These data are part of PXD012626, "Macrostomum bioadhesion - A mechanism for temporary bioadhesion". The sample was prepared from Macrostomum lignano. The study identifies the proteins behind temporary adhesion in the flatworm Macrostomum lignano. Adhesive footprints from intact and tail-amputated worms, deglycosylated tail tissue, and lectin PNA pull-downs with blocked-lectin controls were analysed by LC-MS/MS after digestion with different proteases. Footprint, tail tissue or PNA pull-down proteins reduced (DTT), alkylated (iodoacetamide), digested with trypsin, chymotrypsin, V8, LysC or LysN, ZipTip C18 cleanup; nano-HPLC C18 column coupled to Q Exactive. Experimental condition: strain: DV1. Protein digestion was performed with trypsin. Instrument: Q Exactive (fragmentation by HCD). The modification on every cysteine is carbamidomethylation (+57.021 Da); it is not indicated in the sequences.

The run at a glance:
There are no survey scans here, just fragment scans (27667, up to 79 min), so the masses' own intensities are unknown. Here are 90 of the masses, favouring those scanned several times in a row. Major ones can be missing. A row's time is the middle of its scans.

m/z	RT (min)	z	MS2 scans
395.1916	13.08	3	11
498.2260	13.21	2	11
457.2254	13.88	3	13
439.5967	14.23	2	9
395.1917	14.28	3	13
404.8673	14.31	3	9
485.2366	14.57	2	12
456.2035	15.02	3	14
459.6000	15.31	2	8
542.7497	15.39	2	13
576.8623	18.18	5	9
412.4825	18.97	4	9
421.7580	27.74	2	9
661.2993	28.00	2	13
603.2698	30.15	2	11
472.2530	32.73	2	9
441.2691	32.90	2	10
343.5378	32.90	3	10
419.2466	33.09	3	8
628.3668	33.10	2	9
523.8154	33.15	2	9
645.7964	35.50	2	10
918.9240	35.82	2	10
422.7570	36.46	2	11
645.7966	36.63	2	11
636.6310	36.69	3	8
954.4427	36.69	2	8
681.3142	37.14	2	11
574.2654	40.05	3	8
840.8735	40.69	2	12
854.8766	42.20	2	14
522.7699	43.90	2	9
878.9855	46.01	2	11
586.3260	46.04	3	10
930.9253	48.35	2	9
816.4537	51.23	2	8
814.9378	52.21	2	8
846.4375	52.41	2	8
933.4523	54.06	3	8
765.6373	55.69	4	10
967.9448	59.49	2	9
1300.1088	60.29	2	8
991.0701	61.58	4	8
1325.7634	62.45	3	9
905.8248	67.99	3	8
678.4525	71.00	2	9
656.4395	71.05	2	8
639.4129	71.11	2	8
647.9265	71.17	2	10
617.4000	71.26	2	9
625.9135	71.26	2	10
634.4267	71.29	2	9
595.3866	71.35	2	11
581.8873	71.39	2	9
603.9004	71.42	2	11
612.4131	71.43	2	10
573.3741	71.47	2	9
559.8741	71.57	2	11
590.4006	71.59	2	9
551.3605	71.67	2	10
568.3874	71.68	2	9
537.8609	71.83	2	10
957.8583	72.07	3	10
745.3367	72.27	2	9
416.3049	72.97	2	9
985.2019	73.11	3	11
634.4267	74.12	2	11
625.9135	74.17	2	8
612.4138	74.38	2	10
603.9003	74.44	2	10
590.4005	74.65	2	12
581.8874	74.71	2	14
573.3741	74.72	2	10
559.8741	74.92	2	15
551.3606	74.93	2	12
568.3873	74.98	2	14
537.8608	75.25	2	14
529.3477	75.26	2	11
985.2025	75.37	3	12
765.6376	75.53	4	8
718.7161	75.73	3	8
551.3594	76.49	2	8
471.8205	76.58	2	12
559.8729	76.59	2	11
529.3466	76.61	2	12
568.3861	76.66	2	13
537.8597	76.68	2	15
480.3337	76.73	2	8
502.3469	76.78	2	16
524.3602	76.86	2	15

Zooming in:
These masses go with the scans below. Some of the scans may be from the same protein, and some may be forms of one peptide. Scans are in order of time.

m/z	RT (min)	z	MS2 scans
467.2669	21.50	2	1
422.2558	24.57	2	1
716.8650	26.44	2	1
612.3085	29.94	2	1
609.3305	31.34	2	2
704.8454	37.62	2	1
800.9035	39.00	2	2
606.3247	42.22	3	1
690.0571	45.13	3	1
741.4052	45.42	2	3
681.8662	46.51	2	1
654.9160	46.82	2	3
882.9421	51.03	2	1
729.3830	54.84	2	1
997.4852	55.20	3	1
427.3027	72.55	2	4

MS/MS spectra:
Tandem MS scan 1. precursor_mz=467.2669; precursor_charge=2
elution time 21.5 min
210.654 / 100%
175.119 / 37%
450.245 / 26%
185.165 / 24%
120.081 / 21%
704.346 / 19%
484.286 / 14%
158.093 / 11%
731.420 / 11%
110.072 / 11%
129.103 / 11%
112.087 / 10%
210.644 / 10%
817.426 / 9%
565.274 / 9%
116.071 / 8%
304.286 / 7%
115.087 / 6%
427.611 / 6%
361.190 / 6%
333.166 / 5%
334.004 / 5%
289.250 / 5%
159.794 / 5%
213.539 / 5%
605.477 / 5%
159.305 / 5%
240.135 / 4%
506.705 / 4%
Identified fragments: none
Peptide: none found

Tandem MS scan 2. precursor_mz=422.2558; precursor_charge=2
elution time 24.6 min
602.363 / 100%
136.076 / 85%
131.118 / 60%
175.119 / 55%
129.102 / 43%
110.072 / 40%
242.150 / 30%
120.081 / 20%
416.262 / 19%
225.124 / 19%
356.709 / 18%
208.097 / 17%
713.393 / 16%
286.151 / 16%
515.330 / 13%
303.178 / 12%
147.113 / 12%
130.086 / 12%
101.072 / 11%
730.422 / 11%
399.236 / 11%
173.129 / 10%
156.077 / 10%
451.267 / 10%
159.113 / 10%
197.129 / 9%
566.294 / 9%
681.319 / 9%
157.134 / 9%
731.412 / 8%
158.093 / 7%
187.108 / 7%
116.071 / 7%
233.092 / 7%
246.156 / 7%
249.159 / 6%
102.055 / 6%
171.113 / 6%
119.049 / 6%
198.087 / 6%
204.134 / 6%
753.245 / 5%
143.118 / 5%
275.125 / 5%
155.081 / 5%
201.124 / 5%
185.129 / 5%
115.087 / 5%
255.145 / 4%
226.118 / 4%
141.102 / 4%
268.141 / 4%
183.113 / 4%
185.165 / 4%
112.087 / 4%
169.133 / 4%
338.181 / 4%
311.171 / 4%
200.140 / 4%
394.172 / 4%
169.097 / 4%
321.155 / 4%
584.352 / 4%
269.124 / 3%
Identified fragments:
175.12 → y1 +R
303.18 → y2 +Q
416.26 → y3 +L
515.33 → y4 +V
602.36 → y5 +S
730.42 → y6 +Q
242.15 → b2 +LQ
158.09 → y1-NH3
286.15 → y2-NH3
399.24 → y3-NH3
584.35 → y5-H2O
713.39 → y6-NH3
356.71 → y6-H2O 2+
225.12 → b2-NH3
311.17 → b3-H2O
101.07 → Q immonium
112.09 → R-NH3 immonium
Peptide: LQSVLQR (0.95)
Protein: Pyridoxal phosphate homeostasis protein (A0A1I8HVV2)

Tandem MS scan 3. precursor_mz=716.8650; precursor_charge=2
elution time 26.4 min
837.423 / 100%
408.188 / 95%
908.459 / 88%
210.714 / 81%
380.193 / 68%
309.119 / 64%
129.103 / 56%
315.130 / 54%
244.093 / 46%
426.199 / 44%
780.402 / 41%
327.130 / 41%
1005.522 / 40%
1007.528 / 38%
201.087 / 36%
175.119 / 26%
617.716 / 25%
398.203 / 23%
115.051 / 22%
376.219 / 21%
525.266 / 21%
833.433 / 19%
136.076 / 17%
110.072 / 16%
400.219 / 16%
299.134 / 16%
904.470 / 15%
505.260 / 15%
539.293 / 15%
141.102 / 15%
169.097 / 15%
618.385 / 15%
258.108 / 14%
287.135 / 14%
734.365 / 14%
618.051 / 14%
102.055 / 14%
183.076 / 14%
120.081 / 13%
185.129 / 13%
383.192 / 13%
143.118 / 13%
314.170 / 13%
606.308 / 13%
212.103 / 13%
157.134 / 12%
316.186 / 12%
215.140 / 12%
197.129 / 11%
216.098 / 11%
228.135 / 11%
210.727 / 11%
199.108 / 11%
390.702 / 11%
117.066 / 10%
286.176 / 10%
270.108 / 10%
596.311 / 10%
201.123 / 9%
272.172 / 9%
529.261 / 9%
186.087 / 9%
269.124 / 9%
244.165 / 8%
Identified fragments:
376.22 → y4
505.26 → y5 +E
606.31 → y6 +T
734.37 → y7 +Q
833.43 → y8 +V
904.47 → y9 +A
1005.52 → y10 +T
115.05 → b2 +GG
244.09 → b3 +E
315.13 → b4 +A
529.26 → b6 +IT
129.10 → y1-H2O
201.12 → y2-NH3
216.10 → a3
287.14 → a4
102.06 → E immonium
Peptide: GGEAITAVQTETGAK (0.99)
Protein: K Homology domain-containing protein (BOX15_Mlig000459g1, A0A267FF01)

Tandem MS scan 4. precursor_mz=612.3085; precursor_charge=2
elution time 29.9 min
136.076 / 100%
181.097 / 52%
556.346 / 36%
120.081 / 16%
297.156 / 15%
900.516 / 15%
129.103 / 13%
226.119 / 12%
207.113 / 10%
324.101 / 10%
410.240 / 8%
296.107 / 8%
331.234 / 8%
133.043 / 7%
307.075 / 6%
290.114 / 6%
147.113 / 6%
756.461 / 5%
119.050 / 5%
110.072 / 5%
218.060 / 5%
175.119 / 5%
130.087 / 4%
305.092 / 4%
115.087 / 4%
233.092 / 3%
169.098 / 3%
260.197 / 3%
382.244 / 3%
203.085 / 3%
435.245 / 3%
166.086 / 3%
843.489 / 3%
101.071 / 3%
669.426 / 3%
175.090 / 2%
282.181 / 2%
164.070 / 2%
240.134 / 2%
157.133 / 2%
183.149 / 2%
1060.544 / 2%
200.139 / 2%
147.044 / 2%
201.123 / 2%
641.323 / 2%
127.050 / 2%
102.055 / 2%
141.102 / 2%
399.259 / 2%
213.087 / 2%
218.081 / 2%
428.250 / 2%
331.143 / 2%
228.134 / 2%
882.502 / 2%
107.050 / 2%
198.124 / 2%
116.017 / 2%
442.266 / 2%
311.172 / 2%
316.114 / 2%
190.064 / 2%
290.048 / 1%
Identified fragments:
147.11 → y1 +K
260.20 → y2 +L
331.23 → y3 +A
556.35 → y5 +PQ
669.43 → y6 +L
756.46 → y7 +S
843.49 → y8 +S
900.52 → y9 +G
1060.54 → y10 +C
324.10 → b2 +YC
129.10 → y1-H2O
130.09 → y1-NH3
442.27 → y4-NH3
882.50 → y9-H2O
296.11 → a2
190.06 → int(CG-CO)
198.12 → int(PQ-CO)
201.12 → int(SL)
218.06 → int(CG)
226.12 → int(PQ)
297.16 → int(PQA)
305.09 → int(CGS)
410.24 → int(LPQA)
101.07 → Q immonium
133.04 → C(cam) immonium
136.08 → Y immonium
Peptide: YCGSSLPQALK (0.99)
Protein: CUB domain-containing protein (BOX15_Mlig009601g1, A0A267ER47)

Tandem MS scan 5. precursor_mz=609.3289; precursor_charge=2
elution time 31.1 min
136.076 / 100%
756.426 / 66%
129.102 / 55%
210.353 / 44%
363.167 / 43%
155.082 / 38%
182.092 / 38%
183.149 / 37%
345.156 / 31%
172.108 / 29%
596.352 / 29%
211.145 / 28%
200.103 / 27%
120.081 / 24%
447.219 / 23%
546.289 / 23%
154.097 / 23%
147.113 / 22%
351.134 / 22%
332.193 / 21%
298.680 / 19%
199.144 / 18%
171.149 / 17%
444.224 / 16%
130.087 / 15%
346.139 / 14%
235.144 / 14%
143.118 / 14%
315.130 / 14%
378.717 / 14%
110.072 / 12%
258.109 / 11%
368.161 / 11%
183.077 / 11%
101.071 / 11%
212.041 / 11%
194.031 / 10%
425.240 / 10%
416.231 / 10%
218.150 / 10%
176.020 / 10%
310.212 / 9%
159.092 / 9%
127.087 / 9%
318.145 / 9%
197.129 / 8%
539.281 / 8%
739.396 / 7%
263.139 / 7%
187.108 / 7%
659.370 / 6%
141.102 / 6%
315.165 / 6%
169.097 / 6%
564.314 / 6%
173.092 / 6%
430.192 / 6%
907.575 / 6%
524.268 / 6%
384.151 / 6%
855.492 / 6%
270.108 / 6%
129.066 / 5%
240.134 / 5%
Identified fragments:
147.11 → y1 +K
218.15 → y2 +A
332.19 → y3 +N
447.22 → y4 +D
546.29 → y5 +V
659.37 → y6 +I
756.43 → y7 +P
378.72 → y7 2+
855.49 → y8 +V
200.10 → b2 +QA
363.17 → b3 +Y
129.10 → y1-H2O
130.09 → y1-NH3
315.17 → y3-NH3
430.19 → y4-NH3
739.40 → y7-NH3
182.09 → b2-H2O
183.08 → b2-NH3
345.16 → b3-H2O
346.14 → b3-NH3
444.22 → b4-H2O
101.07 → a1
172.11 → a2
183.15 → int(PI-CO)
197.13 → int(VP)
211.15 → int(PI)
235.14 → int(YV-CO)
263.14 → int(YV)
310.21 → int(VPI)
425.24 → int(PIVD)
539.28 → int(PIVDN)
136.08 → Y immonium
Peptide: QAYVPIVDNAK (0.99)
Protein: CUB domain-containing protein (BOX15_Mlig009601g1, A0A267ER47)

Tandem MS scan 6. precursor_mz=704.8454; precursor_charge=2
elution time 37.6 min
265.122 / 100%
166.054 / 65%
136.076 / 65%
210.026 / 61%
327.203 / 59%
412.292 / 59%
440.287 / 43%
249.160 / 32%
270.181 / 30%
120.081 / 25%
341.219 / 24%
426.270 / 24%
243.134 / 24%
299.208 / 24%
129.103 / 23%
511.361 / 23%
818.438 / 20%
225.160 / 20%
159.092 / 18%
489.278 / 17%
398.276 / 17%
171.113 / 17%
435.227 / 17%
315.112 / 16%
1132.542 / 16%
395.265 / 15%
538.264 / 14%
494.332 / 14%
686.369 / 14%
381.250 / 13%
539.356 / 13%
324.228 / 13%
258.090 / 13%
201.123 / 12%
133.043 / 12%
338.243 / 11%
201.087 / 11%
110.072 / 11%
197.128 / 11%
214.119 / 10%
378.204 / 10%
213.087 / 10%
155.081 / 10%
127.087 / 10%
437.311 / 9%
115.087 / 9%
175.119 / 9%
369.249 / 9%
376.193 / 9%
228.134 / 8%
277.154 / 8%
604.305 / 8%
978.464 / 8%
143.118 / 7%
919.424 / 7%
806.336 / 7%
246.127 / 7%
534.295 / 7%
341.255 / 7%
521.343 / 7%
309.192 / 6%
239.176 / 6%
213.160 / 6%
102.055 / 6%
Identified fragments:
175.12 → y1 +R
376.19 → y3 +SN
489.28 → y4 +L
604.31 → y5 +D
818.44 → y7 +IT
978.46 → y8 +C
538.26 → y9 2+ +P
1132.54 → y10 +G
277.15 → b2 +LY
249.16 → a2
133.04 → C(cam) immonium
136.08 → Y immonium
Peptide: LYGPCITDLSNR (0.99)
Protein: Golgi apparatus protein 1 (A0A1I8HBM7)

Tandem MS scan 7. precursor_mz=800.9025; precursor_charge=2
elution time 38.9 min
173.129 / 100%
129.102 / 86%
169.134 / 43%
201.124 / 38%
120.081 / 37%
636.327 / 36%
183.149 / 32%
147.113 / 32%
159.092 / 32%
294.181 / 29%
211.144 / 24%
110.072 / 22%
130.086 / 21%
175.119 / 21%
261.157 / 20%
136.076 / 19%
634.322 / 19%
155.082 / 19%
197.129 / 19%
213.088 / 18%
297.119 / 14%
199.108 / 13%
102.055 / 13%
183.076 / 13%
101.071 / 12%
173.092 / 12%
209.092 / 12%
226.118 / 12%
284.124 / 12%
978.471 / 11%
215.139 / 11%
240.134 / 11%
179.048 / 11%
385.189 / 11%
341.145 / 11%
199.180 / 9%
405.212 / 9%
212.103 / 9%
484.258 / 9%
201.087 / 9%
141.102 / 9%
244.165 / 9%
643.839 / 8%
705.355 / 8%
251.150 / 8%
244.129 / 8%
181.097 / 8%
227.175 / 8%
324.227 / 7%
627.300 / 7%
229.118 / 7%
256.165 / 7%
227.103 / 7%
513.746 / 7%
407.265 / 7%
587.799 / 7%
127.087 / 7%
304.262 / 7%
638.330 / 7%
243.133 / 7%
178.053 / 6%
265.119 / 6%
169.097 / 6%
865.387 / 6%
Identified fragments:
147.11 → y1 +K
294.18 → y2 +F
634.32 → y5 +PNE
705.36 → y6 +A
865.39 → y7 +C
978.47 → y8 +I
587.80 → y10 2+ +PV
636.33 → y11 2+ +P
201.12 → b2 +TV
129.10 → y1-H2O
130.09 → y1-NH3
405.21 → y3-H2O
173.13 → a2
341.15 → int(PNE)
407.27 → int(PPVI)
638.33 → int(PPVICA)
102.06 → E immonium
120.08 → F immonium
Peptide: TVEPPVICAPNEFK (0.99)
Protein: CUB domain-containing protein (BOX15_Mlig009601g1, A0A267ER47)

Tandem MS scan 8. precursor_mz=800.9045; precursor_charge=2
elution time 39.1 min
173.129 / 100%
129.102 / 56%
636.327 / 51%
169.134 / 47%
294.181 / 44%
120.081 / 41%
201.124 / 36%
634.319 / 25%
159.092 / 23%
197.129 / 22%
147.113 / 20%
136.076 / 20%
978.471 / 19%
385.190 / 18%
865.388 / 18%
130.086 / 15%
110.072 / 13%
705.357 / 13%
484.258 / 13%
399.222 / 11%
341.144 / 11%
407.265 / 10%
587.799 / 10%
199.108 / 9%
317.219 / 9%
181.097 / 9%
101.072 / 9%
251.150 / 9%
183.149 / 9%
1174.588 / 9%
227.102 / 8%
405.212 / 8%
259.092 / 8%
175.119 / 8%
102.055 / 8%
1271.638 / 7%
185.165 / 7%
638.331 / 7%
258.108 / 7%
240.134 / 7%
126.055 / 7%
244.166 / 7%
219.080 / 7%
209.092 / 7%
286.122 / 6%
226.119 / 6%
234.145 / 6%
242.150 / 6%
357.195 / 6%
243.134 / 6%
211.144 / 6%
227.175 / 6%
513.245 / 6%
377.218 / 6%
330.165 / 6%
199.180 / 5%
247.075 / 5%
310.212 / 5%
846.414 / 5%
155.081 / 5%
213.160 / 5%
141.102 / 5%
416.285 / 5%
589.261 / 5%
The same precursor as scan 7 and at about the same time. The peaks in common include that scan's y1, y2, y5, y6, y7, y8, y10 2+ and y11 2+.
Identified fragments:
147.11 → y1 +K
294.18 → y2 +F
634.32 → y5 +PNE
705.36 → y6 +A
865.39 → y7 +C
978.47 → y8 +I
1174.59 → y10 +PV
587.80 → y10 2+
1271.64 → y11 +P
636.33 → y11 2+
201.12 → b2 +TV
330.17 → b3 +E
129.10 → y1-H2O
130.09 → y1-NH3
405.21 → y3-H2O
173.13 → a2
169.13 → int(PV-CO)
185.17 → int(VI-CO)
197.13 → int(PV)
199.11 → int(EP-CO)
209.09 → int(EP-H2O)
213.16 → int(VI)
227.10 → int(EP)
310.21 → int(PVI)
341.14 → int(PNE)
407.27 → int(PPVI)
638.33 → int(PPVICA)
102.06 → E immonium
120.08 → F immonium
Peptide: TVEPPVICAPNEFK (0.99)
Protein: CUB domain-containing protein (BOX15_Mlig009601g1, A0A267ER47)

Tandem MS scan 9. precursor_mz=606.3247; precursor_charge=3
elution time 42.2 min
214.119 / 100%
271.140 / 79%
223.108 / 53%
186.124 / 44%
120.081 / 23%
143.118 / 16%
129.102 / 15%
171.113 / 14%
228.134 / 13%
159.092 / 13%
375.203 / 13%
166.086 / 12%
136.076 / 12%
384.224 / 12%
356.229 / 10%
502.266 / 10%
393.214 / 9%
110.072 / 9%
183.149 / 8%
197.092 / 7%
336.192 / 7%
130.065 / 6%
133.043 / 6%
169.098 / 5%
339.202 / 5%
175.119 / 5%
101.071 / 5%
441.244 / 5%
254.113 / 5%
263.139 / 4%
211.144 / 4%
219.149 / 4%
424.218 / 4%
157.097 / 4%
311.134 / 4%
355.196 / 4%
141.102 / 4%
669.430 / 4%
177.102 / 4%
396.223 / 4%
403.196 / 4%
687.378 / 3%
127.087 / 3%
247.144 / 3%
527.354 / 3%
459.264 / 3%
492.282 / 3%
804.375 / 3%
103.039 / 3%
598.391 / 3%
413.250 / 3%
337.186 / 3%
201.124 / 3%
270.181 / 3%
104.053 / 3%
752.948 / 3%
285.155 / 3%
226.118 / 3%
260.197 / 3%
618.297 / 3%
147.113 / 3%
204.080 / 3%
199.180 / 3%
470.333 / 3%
Identified fragments:
147.11 → y1 +K
260.20 → y2 +I
470.33 → y4 +PI
527.35 → y5 +G
598.39 → y6 +A
669.43 → y7 +A
618.30 → b5
804.38 → b6 +W
129.10 → y1-H2O
157.10 → a2
271.14 → a3
214.12 → int(AAA)
226.12 → int(AGP)
339.20 → int(AGPI)
133.04 → C(cam) immonium
136.08 → Y immonium
159.09 → W immonium
Peptide: SPNRYWLCAAAGPIIK (0.85) or something else (0.15)
Protein: Small ribosomal subunit protein RACK1 (A0A1I8G4W9)

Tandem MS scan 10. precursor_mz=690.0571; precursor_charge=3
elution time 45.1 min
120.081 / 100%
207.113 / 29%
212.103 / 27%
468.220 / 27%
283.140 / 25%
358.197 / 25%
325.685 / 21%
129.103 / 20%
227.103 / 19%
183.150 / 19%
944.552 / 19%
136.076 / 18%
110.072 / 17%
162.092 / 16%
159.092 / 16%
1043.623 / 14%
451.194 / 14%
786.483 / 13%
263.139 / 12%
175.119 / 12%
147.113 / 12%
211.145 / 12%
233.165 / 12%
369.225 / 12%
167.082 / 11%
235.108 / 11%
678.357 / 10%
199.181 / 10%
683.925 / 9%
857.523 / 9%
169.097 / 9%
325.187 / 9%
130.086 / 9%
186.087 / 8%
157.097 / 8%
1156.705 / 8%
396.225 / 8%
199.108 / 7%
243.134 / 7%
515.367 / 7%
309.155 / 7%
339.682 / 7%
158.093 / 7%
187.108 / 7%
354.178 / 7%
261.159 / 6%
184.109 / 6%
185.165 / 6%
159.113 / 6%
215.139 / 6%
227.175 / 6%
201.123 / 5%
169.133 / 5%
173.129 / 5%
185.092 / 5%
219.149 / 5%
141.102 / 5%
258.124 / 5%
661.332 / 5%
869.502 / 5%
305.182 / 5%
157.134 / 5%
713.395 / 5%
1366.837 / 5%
Identified fragments:
147.11 → y1 +K
515.37 → y4 +RLV
786.48 → y7 +GVD
857.52 → y8 +A
944.55 → y9 +S
1043.62 → y10 +V
1156.71 → y11 +I
1366.84 → y13 +PI
683.93 → y13 2+
235.11 → b2 +FS
129.10 → y1-H2O
130.09 → y1-NH3
207.11 → a2
283.14 → int(PNA)
325.19 → int(NPI)
354.18 → int(PNAA)
396.23 → int(ANPI)
468.22 → int(PNAAN)
120.08 → F immonium
Peptide: FSPNAANPIIVSAGVDRLVK (0.90)
Protein: Small ribosomal subunit protein RACK1 (A0A1I8G4W9)

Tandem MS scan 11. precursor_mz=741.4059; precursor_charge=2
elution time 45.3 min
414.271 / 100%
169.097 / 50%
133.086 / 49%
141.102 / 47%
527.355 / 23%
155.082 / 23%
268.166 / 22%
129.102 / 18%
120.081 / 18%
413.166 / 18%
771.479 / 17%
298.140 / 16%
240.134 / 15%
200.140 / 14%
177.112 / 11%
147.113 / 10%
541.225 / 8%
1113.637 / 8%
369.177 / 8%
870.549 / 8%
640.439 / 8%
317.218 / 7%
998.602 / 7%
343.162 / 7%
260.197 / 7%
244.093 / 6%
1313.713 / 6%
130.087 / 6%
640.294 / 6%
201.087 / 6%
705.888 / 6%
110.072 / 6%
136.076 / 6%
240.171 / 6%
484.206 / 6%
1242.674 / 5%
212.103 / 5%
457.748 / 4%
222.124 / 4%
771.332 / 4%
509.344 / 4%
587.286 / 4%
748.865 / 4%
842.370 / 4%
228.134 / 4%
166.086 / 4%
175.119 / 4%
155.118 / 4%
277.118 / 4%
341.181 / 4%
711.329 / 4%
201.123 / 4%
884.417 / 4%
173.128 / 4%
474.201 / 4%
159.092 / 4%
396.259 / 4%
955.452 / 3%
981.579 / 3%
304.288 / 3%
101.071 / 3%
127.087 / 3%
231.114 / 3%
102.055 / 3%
Identified fragments: none
Peptide: no confident match

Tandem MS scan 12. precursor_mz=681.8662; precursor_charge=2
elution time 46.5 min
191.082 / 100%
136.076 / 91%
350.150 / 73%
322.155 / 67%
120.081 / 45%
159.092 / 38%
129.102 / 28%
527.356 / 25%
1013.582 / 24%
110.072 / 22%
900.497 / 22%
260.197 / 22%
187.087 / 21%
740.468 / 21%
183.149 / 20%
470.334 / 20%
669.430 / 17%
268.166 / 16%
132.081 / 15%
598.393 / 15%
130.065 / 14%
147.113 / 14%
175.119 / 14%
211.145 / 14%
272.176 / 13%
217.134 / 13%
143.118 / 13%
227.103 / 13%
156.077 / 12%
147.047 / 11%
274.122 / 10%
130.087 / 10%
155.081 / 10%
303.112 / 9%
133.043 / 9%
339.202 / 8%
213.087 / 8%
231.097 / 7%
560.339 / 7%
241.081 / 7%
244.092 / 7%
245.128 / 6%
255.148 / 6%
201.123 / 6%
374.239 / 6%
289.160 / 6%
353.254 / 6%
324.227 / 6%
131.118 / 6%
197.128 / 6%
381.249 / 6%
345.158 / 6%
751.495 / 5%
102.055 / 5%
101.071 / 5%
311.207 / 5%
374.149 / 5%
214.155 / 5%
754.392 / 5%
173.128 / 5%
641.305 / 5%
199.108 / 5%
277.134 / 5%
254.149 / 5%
Compared with scan 9, the neutral mass is about 454.23 Da lighter. The peaks in common include scan 9's y1, y2, y4, y5, y6 and y7. Shifted by that mass: that scan's b6 to 350.15 (b2 here).
Identified fragments:
147.11 → y1 +K
260.20 → y2 +I
470.33 → y4 +PI
527.36 → y5 +G
598.39 → y6 +A
669.43 → y7 +A
740.47 → y8 +A
900.50 → y9 +C
1013.58 → y10 +L
350.15 → b2 +YW
129.10 → y1-H2O
130.09 → y1-NH3
322.16 → a2
155.08 → int(GP)
183.15 → int(PI-CO)
211.15 → int(PI)
268.17 → int(GPI)
274.12 → int(LC)
303.11 → int(CAA)
324.23 → int(PII)
339.20 → int(AGPI)
345.16 → int(LCA)
374.15 → int(CAAA)
381.25 → int(GPII)
133.04 → C(cam) immonium
136.08 → Y immonium
159.09 → W immonium
Peptide: YWLCAAAGPIIK (0.99)
Protein: Small ribosomal subunit protein RACK1 (A0A1I8G4W9)

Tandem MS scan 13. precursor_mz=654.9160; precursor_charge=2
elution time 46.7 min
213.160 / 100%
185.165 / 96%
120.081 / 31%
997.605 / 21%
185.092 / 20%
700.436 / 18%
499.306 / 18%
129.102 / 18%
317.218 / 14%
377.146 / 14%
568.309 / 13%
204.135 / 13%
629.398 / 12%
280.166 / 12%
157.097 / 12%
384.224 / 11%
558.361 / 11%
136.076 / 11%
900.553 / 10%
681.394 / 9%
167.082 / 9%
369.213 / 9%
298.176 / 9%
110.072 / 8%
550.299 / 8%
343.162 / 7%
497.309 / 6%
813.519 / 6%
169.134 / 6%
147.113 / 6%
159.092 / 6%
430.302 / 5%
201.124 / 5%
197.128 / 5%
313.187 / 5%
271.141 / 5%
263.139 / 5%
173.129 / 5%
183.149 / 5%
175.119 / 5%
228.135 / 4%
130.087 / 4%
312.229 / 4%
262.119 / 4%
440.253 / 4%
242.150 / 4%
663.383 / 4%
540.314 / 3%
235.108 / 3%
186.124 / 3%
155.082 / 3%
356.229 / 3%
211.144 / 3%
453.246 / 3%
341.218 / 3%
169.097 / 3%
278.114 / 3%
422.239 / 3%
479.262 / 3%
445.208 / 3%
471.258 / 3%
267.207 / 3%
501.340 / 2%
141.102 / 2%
Identified fragments:
147.11 → y1 +K
204.14 → y2 +G
317.22 → y3 +I
430.30 → y4 +I
501.34 → y5 +A
558.36 → y6 +G
629.40 → y7 +A
700.44 → y8 +A
813.52 → y9 +I
900.55 → y10 +S
997.61 → y11 +P
499.31 → y11 2+
213.16 → b2 +VL
312.23 → b3 +V
129.10 → y1-H2O
130.09 → y1-NH3
186.12 → y2-H2O
185.17 → a2
157.10 → int(PS-CO)
167.08 → int(PS-H2O)
169.13 → int(VP-CO)
173.13 → int(SI-CO)
185.09 → int(PS)
197.13 → int(VP)
201.12 → int(SI)
242.15 → int(GAI)
271.14 → int(AAGA)
280.17 → int(PSI-H2O)
298.18 → int(PSI)
313.19 → int(IAAG)
369.21 → int(PSIA)
440.25 → int(PSIAA)
Peptide: VLVPSIAAGAIIGK (0.99)
Protein: K Homology domain-containing protein (BOX15_Mlig000459g1, A0A267FF01)

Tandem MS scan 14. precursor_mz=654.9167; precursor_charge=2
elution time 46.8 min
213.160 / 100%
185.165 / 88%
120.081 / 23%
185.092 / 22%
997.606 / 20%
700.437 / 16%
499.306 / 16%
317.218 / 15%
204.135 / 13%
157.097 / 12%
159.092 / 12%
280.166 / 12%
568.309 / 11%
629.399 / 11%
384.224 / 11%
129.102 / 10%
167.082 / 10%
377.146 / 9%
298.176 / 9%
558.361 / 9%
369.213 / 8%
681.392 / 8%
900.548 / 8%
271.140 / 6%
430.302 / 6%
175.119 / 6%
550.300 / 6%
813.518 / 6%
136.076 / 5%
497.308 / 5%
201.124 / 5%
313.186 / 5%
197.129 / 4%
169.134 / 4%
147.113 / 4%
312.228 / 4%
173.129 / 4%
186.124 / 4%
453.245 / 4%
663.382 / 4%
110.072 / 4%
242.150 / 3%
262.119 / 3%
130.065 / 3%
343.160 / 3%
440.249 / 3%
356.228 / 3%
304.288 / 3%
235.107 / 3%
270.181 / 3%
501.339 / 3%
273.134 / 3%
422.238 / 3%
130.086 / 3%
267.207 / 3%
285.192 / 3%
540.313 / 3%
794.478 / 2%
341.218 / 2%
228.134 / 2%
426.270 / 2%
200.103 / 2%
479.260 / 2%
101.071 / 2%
Same precursor as scan 13 and at about the same time. Recurring here: that scan's y5, y6, y7, y8, y9, y10, y11 and y11 2+.
Identified fragments:
147.11 → y1 +K
204.14 → y2 +G
317.22 → y3 +I
430.30 → y4 +I
501.34 → y5 +A
558.36 → y6 +G
629.40 → y7 +A
700.44 → y8 +A
813.52 → y9 +I
900.55 → y10 +S
997.61 → y11 +P
499.31 → y11 2+
213.16 → b2 +VL
312.23 → b3 +V
129.10 → y1-H2O
130.09 → y1-NH3
186.12 → y2-H2O
185.17 → a2
157.10 → int(PS-CO)
167.08 → int(PS-H2O)
169.13 → int(VP-CO)
173.13 → int(SI-CO)
185.09 → int(PS)
197.13 → int(VP)
200.10 → int(AAG)
201.12 → int(SI)
242.15 → int(GAI)
271.14 → int(AAGA)
280.17 → int(PSI-H2O)
298.18 → int(PSI)
313.19 → int(IAAG)
369.21 → int(PSIA)
440.25 → int(PSIAA)
Peptide: VLVPSIAAGAIIGK (0.99)
Protein: K Homology domain-containing protein (BOX15_Mlig000459g1, A0A267FF01)

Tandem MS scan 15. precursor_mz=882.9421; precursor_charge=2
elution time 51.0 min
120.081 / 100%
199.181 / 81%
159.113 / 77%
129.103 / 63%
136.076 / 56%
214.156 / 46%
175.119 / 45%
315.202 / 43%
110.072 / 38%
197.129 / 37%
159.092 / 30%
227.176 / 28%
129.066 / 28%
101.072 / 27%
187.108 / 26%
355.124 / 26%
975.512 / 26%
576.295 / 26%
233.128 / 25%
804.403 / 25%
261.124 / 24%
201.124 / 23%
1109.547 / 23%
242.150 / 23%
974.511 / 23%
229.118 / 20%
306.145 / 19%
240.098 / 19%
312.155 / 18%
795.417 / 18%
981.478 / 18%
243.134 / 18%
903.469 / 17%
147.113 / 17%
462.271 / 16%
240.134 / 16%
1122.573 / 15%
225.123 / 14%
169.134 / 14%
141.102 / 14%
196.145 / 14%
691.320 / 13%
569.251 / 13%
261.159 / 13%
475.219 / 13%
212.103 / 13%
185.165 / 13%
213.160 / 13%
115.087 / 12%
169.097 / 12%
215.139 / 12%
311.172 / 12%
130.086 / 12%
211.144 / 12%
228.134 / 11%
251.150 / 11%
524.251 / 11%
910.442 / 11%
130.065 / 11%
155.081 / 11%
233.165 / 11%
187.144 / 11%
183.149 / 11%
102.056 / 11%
Identified fragments:
175.12 → y1 +R
576.30 → y4 +CLQ
691.32 → y5 +D
804.40 → y6 +L
903.47 → y7 +V
974.51 → y8 +A
187.11 → b2 +SV
169.10 → b2-H2O
159.11 → a2
101.07 → Q immonium
120.08 → F immonium
975.51 → y8 isotope
Peptide: SVLDNNFAVLDCLQR via the M+1 peak (0.99)
Protein: Golgi apparatus protein 1 (A0A1I8HBM7)

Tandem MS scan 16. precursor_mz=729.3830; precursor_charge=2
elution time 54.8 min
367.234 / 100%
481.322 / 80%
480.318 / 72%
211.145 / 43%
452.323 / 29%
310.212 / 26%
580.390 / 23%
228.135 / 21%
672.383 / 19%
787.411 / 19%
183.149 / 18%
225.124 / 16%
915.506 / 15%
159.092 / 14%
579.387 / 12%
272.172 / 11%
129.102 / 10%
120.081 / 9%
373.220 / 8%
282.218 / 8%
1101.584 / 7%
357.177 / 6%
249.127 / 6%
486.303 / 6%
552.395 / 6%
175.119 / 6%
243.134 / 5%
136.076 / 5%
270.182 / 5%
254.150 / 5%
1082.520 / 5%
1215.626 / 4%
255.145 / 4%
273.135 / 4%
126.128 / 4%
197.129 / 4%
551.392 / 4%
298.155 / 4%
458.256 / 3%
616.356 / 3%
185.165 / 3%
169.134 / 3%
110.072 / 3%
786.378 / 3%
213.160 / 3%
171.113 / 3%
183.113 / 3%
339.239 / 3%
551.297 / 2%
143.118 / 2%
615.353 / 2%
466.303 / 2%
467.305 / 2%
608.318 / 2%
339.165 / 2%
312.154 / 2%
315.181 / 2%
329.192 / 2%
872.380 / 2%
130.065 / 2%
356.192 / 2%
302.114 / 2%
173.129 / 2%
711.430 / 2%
Identified fragments:
175.12 → y1 +R
272.17 → y2 +P
373.22 → y3 +T
486.30 → y4 +I
672.38 → y5 +W
787.41 → y6 +D
915.51 → y7 +K
458.26 → y7 2+
1101.58 → y8 +W
551.30 → y8 2+
1215.63 → y9 +N
608.32 → y9 2+
243.13 → b2 +(+42.01)-SL
357.18 → b3 +N
786.38 → b6 +WKD
255.15 → y2-NH3
356.19 → y3-NH3
225.12 → b2-H2O
339.17 → b3-H2O
159.09 → W immonium
Peptide: (+42.01)-SLNWKDWITPR (0.99)
Protein: Sulfotransferase domain-containing protein (BOX15_Mlig019634g1, A0A267DPC8)

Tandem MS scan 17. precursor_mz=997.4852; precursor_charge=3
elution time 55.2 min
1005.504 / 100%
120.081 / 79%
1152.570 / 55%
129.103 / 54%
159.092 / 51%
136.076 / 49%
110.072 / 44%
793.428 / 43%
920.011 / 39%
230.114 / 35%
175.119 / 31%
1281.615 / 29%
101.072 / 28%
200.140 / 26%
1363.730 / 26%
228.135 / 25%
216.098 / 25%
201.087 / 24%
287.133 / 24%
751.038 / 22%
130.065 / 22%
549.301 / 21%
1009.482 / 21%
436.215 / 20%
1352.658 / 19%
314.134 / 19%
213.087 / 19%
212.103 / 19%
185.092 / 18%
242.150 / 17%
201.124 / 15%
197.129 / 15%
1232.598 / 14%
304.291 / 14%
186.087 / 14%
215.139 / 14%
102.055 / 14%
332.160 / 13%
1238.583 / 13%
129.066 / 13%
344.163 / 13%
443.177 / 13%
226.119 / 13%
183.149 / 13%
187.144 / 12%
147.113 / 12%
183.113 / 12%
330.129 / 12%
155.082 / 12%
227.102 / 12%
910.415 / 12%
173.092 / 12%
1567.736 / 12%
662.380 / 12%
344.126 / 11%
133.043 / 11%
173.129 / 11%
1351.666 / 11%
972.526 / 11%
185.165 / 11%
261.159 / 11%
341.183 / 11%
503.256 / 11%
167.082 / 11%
Identified fragments:
175.12 → y1 +R
436.22 → y4 +SSS
549.30 → y5 +L
662.38 → y6 +I
793.43 → y7 +M
1005.50 → y9 +PD
503.26 → y9 2+
1152.57 → y10 +F
1281.62 → y11 +E
1352.66 → y12 +A
1567.74 → y14 +TN
910.42 → b9
1009.48 → b10 +V
1238.58 → b12 +TQ
1351.67 → b13 +I
332.16 → y3-NH3
341.18 → b4-H2O
155.08 → int(AT-H2O)
173.09 → int(AT)
173.13 → int(SL-CO)
183.11 → int(SL-H2O)
185.09 → int(PD-CO)
186.09 → int(NA)
187.14 → int(LT-CO)
197.13 → int(LT-H2O)
201.09 → int(AE)
201.12 → int(SL)
212.10 → int(TQ-H2O)
213.09 → int(PD)
215.14 → int(LT)
216.10 → int(TN)
230.11 → int(TQ)
242.15 → int(QI)
287.13 → int(ATN)
344.13 → int(PDM)
101.07 → Q immonium
102.06 → E immonium
110.07 → H immonium
120.08 → F immonium
159.09 → W immonium
Peptide: GSLTGHNGWVTQIATNAEFPDMILSSSR via the M+1 peak (0.90) or GSLTGHNGWVTQIATN(+0.98)AEFPDMILSSSR (0.05)
Protein: Small ribosomal subunit protein RACK1 (A0A1I8G4W9)

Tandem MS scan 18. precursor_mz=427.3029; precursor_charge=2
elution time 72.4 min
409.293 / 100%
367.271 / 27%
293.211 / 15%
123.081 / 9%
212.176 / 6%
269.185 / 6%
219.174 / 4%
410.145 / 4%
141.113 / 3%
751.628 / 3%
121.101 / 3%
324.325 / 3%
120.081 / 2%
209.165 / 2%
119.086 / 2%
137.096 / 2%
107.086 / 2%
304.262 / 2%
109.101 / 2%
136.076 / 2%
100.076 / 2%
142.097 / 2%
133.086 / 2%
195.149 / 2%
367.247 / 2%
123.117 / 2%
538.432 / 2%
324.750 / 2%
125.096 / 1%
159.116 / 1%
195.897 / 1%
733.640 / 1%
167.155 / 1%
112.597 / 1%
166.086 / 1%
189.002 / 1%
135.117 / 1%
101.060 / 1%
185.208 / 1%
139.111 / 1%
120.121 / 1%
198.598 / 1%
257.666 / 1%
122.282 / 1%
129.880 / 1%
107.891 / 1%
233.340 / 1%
Identified fragments: none
Peptide: unassigned

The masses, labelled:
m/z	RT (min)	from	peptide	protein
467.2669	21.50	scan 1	no label	-
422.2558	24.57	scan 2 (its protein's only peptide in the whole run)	LQSVLQR	Pyridoxal phosphate homeostasis protein (A0A1I8HVV2) (rests on one peptide)
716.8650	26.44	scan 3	GGEAITAVQTETGAK	K Homology domain-containing protein (A0A267FF01)
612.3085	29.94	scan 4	YCGSSLPQALK	CUB domain-containing protein (A0A267ER47)
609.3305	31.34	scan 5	QAYVPIVDNAK	CUB domain-containing protein (A0A267ER47)
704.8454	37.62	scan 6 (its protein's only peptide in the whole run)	LYGPCITDLSNR	Golgi apparatus protein 1 (A0A1I8HBM7) (rests on one peptide)
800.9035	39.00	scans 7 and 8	TVEPPVICAPNEFK	CUB domain-containing protein (A0A267ER47)
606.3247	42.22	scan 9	SPNRYWLCAAAGPIIK	Small ribosomal subunit protein RACK1 (A0A1I8G4W9)
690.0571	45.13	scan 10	FSPNAANPIIVSAGVDRLVK	Small ribosomal subunit protein RACK1 (A0A1I8G4W9)
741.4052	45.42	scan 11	no label	-
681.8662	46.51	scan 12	YWLCAAAGPIIK	Small ribosomal subunit protein RACK1 (A0A1I8G4W9)
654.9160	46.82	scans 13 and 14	VLVPSIAAGAIIGK	K Homology domain-containing protein (A0A267FF01)
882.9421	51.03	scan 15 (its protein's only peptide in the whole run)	SVLDNNFAVLDCLQR via the M+1 peak	Golgi apparatus protein 1 (A0A1I8HBM7) (rests on one peptide)
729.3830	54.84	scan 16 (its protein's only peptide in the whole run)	(+42.01)-SLNWKDWITPR	Sulfotransferase domain-containing protein (A0A267DPC8) (rests on one peptide)
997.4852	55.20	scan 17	GSLTGHNGWVTQIATNAEFPDMILSSSR via the M+1 peak	Small ribosomal subunit protein RACK1 (A0A1I8G4W9)
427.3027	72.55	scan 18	no label	-

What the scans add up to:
- Scans 3, 13 and 14: 2 peptides of K Homology domain-containing protein (BOX15_Mlig000459g1, A0A267FF01). These scans cover residues 22-50 of its 472 residues.
- Scans 4, 5, 7 and 8: 3 peptides of CUB domain-containing protein (BOX15_Mlig009601g1, A0A267ER47). These scans cover residues 116-126, 153-166 and 351-361 of its 449 residues.
- Scans 6 and 15: 2 peptides of Golgi apparatus protein 1 (A0A1I8HBM7). These scans cover residues 145-159 and 655-666 of its 1216 residues.
- Scans 9, 10, 12 and 17: 4 peptides of Small ribosomal subunit protein RACK1 (A0A1I8G4W9). These scans cover residues 9-36, 155-174 and 241-256 of its 319 residues.